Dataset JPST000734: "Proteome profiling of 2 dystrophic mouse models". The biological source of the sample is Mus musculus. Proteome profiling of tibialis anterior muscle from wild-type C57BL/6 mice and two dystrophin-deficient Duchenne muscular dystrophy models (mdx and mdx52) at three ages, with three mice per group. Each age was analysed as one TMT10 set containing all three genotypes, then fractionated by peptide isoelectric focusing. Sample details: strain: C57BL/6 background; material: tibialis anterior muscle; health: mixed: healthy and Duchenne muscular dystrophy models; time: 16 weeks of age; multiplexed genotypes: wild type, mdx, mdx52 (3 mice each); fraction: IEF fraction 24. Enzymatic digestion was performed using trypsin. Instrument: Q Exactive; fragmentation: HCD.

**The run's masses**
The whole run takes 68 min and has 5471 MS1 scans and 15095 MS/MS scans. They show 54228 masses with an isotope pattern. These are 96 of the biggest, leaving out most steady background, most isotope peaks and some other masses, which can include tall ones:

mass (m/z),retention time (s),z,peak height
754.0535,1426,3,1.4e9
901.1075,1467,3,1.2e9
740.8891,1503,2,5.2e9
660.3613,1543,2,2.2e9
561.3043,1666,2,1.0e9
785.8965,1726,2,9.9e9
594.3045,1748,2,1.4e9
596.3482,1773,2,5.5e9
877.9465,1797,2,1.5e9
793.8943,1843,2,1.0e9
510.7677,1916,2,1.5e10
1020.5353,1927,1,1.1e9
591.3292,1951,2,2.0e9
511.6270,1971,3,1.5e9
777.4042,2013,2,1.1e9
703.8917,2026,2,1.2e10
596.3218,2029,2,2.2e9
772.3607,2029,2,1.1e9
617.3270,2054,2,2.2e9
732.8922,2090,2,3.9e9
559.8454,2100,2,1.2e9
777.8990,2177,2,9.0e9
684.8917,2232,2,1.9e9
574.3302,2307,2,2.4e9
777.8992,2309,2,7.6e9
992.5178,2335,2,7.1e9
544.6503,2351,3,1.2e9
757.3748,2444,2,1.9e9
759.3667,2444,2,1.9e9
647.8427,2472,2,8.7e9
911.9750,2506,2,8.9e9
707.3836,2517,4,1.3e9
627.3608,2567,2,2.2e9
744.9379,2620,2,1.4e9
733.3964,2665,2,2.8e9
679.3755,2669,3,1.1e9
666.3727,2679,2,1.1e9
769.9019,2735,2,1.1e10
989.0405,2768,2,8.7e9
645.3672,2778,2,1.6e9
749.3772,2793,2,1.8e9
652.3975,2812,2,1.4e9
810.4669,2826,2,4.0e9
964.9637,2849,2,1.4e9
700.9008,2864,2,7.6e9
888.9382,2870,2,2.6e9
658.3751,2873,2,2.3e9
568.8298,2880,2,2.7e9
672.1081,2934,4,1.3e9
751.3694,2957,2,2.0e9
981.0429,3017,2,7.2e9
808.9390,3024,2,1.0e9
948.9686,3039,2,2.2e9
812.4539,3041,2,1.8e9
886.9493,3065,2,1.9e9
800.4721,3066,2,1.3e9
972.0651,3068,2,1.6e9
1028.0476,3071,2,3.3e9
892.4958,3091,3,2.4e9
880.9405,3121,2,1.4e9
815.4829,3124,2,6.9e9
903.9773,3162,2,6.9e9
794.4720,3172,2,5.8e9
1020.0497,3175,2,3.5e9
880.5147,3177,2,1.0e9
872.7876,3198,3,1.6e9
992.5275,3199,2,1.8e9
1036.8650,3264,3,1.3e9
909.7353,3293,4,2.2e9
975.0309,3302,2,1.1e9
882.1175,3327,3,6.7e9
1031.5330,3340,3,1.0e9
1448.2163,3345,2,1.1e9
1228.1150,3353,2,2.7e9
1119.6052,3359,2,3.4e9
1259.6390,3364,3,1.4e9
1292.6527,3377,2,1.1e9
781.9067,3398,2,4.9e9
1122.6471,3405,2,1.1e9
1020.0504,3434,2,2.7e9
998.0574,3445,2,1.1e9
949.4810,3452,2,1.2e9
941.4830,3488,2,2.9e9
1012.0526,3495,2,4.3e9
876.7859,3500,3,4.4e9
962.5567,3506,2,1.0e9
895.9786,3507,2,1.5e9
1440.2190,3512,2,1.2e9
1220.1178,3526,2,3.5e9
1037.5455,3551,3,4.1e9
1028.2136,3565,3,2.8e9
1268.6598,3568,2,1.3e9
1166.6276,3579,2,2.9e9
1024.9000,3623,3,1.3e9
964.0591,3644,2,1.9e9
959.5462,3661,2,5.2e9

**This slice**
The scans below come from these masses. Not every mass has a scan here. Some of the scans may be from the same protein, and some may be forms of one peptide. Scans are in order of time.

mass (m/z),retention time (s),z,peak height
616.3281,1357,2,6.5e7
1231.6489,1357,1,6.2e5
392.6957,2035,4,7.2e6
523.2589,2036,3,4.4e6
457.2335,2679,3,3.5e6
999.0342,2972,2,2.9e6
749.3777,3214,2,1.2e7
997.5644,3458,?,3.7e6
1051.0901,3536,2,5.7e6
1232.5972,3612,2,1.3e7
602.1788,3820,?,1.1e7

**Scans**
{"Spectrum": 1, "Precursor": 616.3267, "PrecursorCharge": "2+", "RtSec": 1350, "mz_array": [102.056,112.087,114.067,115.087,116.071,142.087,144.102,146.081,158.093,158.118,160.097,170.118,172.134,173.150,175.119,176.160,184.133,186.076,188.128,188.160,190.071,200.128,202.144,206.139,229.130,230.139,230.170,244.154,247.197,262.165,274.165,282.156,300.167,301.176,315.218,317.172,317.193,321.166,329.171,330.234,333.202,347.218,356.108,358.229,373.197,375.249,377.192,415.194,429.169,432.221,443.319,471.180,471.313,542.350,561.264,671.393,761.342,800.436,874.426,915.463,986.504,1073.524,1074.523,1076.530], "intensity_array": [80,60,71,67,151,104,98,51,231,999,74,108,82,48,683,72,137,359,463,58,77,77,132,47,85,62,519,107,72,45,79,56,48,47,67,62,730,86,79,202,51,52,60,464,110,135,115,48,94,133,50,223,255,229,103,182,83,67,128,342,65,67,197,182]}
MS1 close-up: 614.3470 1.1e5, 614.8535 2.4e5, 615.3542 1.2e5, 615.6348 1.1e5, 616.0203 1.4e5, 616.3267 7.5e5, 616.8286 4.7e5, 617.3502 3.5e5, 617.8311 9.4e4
Sequence: (tmt)-QLAEEDAAR
How sure: secure, 99%
From: Plectin (Plec, Q9QXS1)
Annotated peaks:
y1 175.12
y3 317.19
y4 432.22
y5 561.26
y7 761.34
y8 874.43
b1 358.23
b2 471.31
b3 542.35
b4 671.39
b5 800.44
b6 915.46
b7 986.50
y1-NH3 158.09
y2-NH3 229.13
y3-NH3 300.17
y4-NH3 415.19
a1 330.23
a2 443.32
Imm-E 102.06
Imm-R-NH3 112.09
intact tag 230.17

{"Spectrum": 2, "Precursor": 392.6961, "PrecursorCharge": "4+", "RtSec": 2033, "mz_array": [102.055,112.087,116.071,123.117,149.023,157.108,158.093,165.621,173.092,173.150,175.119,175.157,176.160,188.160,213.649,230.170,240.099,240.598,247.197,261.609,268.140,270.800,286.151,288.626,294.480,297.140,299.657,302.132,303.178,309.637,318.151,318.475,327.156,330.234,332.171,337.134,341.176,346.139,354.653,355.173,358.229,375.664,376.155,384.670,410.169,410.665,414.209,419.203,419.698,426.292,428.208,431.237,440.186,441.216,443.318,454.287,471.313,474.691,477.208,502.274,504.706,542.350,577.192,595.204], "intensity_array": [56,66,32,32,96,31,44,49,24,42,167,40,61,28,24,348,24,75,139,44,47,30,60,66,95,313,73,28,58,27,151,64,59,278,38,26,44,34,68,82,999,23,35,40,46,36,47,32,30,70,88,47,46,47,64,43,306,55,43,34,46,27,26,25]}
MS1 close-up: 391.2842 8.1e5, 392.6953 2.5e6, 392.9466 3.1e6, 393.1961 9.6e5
Sequence: (tmt)-QLAEEDLAQQR with a calcium ion in place of two protons (+37.947 Da) (unlocalised)
How sure: probable, 90%
From: Plectin (Plec, Q9QXS1)
Annotated peaks:
y1 175.12
y2 303.18
y3 431.24
y4 502.27
y6²⁺ 384.67
b1 358.23
b2 471.31
b3 542.35
y1-H2O 157.11
y1-NH3 158.09
y2-NH3 286.15
y3-NH3 414.21
y6-H2O²⁺ 375.66
y6-NH3²⁺ 376.16
y7-H2O²⁺ 440.19
y8-H2O²⁺ 504.71
b2-NH3 454.29
a1 330.23
a2 443.32
Imm-E 102.06
Imm-R-NH3 112.09
intact tag 230.17

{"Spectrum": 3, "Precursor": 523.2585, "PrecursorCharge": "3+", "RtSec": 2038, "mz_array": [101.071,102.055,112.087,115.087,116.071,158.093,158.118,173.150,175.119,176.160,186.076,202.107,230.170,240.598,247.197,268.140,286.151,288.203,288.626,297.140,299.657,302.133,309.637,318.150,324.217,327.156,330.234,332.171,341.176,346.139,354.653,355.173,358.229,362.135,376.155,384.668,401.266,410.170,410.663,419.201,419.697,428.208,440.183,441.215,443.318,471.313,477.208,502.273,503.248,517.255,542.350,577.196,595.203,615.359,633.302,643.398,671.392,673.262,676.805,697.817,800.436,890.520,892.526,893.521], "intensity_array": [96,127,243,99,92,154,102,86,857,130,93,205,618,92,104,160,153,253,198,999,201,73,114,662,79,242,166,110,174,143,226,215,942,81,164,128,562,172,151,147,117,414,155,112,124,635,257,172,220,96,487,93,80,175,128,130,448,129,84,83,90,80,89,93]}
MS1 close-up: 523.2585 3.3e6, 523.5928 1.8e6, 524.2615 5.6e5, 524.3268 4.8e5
The same neutral mass as scan 2, at another charge and at about the same time. The peaks in common include scan 2's b1, b2, b3, y1, y4 and y6²⁺.
Sequence: (tmt)-QLAEEDLAQQR and a calcium ion in place of two protons (+37.947 Da), position not fixed by the fragments
How sure: probable, 90%
From: Plectin (Plec, Q9QXS1)
Annotated peaks:
y1 175.12
y4 502.27
y5 615.36
y6²⁺ 384.67
b1 358.23
b2 471.31
b3 542.35
b4 671.39
b5 800.44
y1-NH3 158.09
y2-NH3 286.15
y6-NH3²⁺ 376.16
y7-H2O²⁺ 440.18
a1 330.23
a2 443.32
a4 643.40
precursor-H2O³⁺ 517.26
Imm-Q 101.07
Imm-E 102.06
Imm-R-NH3 112.09
intact tag 230.17

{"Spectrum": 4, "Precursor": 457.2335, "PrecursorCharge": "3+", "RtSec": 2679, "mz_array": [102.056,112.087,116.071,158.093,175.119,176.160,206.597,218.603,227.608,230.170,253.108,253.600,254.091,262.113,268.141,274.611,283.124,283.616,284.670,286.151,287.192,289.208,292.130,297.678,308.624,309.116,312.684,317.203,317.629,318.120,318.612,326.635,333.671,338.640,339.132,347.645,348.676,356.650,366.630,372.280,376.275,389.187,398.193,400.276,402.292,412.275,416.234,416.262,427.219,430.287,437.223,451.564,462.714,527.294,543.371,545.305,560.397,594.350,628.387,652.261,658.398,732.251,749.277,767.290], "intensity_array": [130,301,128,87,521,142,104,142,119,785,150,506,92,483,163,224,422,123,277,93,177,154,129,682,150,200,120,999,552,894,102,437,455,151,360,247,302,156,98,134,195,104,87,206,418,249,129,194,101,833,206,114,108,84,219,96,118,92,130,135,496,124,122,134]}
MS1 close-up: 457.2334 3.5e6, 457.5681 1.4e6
Sequence: (tmt)-SILDEELQR and a potassium ion in place of a proton (+37.956 Da), position not fixed by the fragments
How sure: probable, 90%
From: Plectin (Plec, Q9QXS1)
Annotated peaks:
y1 175.12
y3 416.26
y4²⁺ 292.13
b1 317.20
b2 430.29
b3 543.37
b4 658.40
y1-NH3 158.09
y2-NH3 286.15
b2-H2O 412.28
a1 289.21
a2 402.29
precursor-NH3³⁺ 451.56
Imm-E 102.06
Imm-R-NH3 112.09
intact tag 230.17

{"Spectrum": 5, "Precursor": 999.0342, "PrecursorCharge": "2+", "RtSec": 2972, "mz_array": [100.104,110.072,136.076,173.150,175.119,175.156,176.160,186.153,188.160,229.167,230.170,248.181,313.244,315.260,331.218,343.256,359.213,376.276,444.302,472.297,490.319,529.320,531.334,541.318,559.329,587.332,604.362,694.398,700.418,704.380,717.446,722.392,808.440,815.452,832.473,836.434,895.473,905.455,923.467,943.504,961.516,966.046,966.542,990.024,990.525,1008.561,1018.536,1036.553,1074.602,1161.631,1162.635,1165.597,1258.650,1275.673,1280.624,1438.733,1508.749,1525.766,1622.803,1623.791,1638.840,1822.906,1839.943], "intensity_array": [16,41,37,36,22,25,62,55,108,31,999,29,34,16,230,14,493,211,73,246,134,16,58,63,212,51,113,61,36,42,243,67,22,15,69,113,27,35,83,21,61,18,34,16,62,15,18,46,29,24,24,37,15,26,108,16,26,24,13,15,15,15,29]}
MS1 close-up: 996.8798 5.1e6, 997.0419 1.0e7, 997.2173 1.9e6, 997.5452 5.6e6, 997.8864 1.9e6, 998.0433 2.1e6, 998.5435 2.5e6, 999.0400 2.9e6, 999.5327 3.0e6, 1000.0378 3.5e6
Sequence: (tmt)-ELSYNSLEDLNNK(tmt)
How sure: secure, 99%
From: Complement C5 (C5, P06684)
Annotated peaks:
y1 376.28
y2 490.32
y3 604.36
y4 717.45
y5 832.47
y6 961.52
y7 1074.60
y8 1161.63
y9 1275.67
y10 1438.73
y11 1525.77
y12 1638.84
b1 359.21
b2 472.30
b3 559.33
b4 722.39
b5 836.43
b6 923.47
b7 1036.55
b8 1165.60
b9 1280.62
y3-NH3 587.33
y4-NH3 700.42
y5-NH3 815.45
y6-H2O 943.50
y9-NH3 1258.65
y11-NH3 1508.75
b3-H2O 541.32
b4-H2O 704.38
b6-H2O 905.46
b7-H2O 1018.54
a1 331.22
a2 444.30
a3 531.33
a4 694.40
a5 808.44
a6 895.47
a7 1008.56
precursor-H2O²⁺ 990.02
precursor-NH3²⁺ 990.53
Imm-Y 136.08
intact tag 230.17
y8 isotope 1162.64

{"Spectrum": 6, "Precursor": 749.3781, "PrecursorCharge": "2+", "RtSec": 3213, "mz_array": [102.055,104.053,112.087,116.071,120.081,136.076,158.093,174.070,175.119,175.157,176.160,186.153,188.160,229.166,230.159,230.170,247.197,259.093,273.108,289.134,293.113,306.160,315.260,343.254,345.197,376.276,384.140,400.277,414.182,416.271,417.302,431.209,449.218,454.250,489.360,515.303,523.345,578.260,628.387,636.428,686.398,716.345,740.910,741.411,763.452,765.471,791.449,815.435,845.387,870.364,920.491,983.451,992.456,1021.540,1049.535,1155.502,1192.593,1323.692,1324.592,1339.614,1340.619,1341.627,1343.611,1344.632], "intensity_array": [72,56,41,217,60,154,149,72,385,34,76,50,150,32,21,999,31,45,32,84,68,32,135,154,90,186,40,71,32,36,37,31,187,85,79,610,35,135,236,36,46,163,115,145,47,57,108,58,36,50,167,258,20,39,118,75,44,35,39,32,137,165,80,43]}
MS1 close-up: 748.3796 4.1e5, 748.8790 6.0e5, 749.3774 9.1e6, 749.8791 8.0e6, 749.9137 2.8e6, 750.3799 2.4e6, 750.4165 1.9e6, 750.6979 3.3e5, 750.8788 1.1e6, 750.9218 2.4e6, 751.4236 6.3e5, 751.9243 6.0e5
Sequence: (tmt)-LGDLYEEE(me)MR
How sure: probable, 90%
From: Vimentin (Vim, P20152)
Annotated peaks:
y1 175.12
y2 306.16
y3 449.22
y4 578.26
y6 870.36
y7 983.45
y9 1155.50
b1 343.25
b2 400.28
b3 515.30
b4 628.39
b5 791.45
b6 920.49
b7 1049.54
b8 1192.59
y1-NH3 158.09
y2-NH3 289.13
y3-H2O 431.21
a1 315.26
a5 763.45
a7 1021.54
int EE 259.09
int EE(me) 273.11
int YE 293.11
Imm-E 102.06
Imm-M 104.05
Imm-R-NH3 112.09
Imm-Y 136.08
intact tag 230.17

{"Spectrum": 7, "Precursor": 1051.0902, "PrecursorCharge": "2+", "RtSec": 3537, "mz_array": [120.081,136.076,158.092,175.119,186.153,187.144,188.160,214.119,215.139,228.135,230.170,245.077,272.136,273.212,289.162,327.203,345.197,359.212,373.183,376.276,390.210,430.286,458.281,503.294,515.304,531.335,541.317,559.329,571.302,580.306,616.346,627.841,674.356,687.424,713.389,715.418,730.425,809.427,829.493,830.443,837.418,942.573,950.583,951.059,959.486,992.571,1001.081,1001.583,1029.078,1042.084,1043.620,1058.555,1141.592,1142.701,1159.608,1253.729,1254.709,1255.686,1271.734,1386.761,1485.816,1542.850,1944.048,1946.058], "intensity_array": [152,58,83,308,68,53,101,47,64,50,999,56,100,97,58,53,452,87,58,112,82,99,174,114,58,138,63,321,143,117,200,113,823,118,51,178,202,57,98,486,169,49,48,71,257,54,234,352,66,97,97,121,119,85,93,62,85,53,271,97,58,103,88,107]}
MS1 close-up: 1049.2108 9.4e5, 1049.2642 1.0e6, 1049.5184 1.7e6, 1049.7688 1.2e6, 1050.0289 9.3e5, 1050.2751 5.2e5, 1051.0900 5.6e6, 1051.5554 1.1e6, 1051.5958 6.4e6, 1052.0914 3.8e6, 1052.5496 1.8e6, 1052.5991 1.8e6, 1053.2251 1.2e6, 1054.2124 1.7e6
Sequence: (tmt)-TK(succ)GVDEVTIVNILTNR
How sure: probable, 90%
From: Annexin A2 (Anxa2, P07356)
Annotated peaks:
y1 175.12
y2 289.16
y3 390.21
y4 503.29
y6 730.43
y7 829.49
y8 942.57
y9 1043.62
y10 1142.70
y11 1271.73
y12 1386.76
y14 1542.85
b2 559.33
b3 616.35
b4 715.42
b5 830.44
b6 959.49
b7 1058.56
b8 1159.61
b8²⁺ 580.31
b11 1485.82
y1-NH3 158.09
y2-NH3 272.14
y3-NH3 373.18
y6-NH3 713.39
y11-H2O 1253.73
y11-NH3 1254.71
b2-H2O 541.32
b8-H2O 1141.59
b8-H2O²⁺ 571.30
b9-H2O²⁺ 627.84
a2 531.34
a4 687.42
precursor-H2O²⁺ 1042.08
int TI-CO 187.14
int VN 214.12
int TI 215.14
int NI 228.14
int DE 245.08
int IVN 327.20
intact tag 230.17

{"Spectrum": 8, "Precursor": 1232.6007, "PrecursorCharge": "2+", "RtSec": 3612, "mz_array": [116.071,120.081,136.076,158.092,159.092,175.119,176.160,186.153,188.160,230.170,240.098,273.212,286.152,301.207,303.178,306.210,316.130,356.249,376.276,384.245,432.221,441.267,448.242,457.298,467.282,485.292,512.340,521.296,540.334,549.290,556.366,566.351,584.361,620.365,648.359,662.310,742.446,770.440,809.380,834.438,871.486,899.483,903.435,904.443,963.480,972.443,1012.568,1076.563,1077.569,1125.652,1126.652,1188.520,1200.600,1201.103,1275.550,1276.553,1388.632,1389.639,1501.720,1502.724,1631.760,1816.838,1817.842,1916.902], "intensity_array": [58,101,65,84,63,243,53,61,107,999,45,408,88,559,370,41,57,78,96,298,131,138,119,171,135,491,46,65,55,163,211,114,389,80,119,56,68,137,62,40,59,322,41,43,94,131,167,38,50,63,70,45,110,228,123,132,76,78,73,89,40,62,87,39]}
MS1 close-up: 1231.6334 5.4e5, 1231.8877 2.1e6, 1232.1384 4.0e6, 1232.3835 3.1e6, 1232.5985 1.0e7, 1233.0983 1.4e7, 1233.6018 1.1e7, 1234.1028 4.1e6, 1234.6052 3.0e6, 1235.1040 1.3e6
Sequence: (tmt)-AM(ox)TVWELISSEYFTEEQR
How sure: secure, 99%
From: Plectin (Plec, Q9QXS1)
Annotated peaks:
y1 175.12
y2 303.18
y3 432.22
y5 662.31
y6 809.38
y7 972.44
y9 1188.52
y10 1275.55
y11 1388.63
y12 1501.72
y14 1816.84
b1 301.21
b2 448.24
b3 549.29
b4 648.36
b5 834.44
b6 963.48
b7 1076.56
y1-NH3 158.09
y2-NH3 286.15
b2-CH4SO 384.25
b3-CH4SO 485.29
b4-CH4SO 584.36
b5-CH4SO 770.44
b6-CH4SO 899.48
b7-CH4SO 1012.57
b8-CH4SO 1125.65
a1 273.21
a3 521.30
a4 620.37
precursor-CH4SO²⁺ 1200.60
Imm-F 120.08
Imm-Y 136.08
Imm-W 159.09
intact tag 230.17
b7 isotope 1077.57
b8-CH4SO isotope 1126.65
precursor-CH4SO²⁺ isotope 1201.10
y10 isotope 1276.55
y11 isotope 1389.64
y12 isotope 1502.72
y14 isotope 1817.84

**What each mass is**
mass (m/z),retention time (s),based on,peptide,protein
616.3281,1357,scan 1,(tmt)-QLAEEDAAR,Plec
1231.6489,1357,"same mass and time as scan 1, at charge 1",(tmt)-QLAEEDAAR,Plec
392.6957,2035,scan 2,"(tmt)-QLAEEDLAQQR and a calcium ion in place of two protons (+37.947 Da), position not fixed by the fragments",Plec
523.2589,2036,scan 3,"(tmt)-QLAEEDLAQQR, carrying a calcium ion in place of two protons (+37.947 Da) at an undetermined site",Plec
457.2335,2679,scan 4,"(tmt)-SILDEELQR plus a potassium ion in place of a proton (+37.956 Da), site not determined",Plec
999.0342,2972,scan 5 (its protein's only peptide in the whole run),(tmt)-ELSYNSLEDLNNK(tmt),C5 (rests on one peptide)
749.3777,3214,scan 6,(tmt)-LGDLYEEE(me)MR,Vim
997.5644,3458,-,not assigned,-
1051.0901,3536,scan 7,(tmt)-TK(succ)GVDEVTIVNILTNR,Anxa2
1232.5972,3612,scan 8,(tmt)-AM(ox)TVWELISSEYFTEEQR,Plec
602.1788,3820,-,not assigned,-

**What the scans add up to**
- Scans 1, 2, 3, 4 and 8: 4 peptides of Plectin (Plec, Q9QXS1). These scans cover residues 1963-1971, 2348-2356, 2440-2450 and 3394-3411 of its 4691 residues.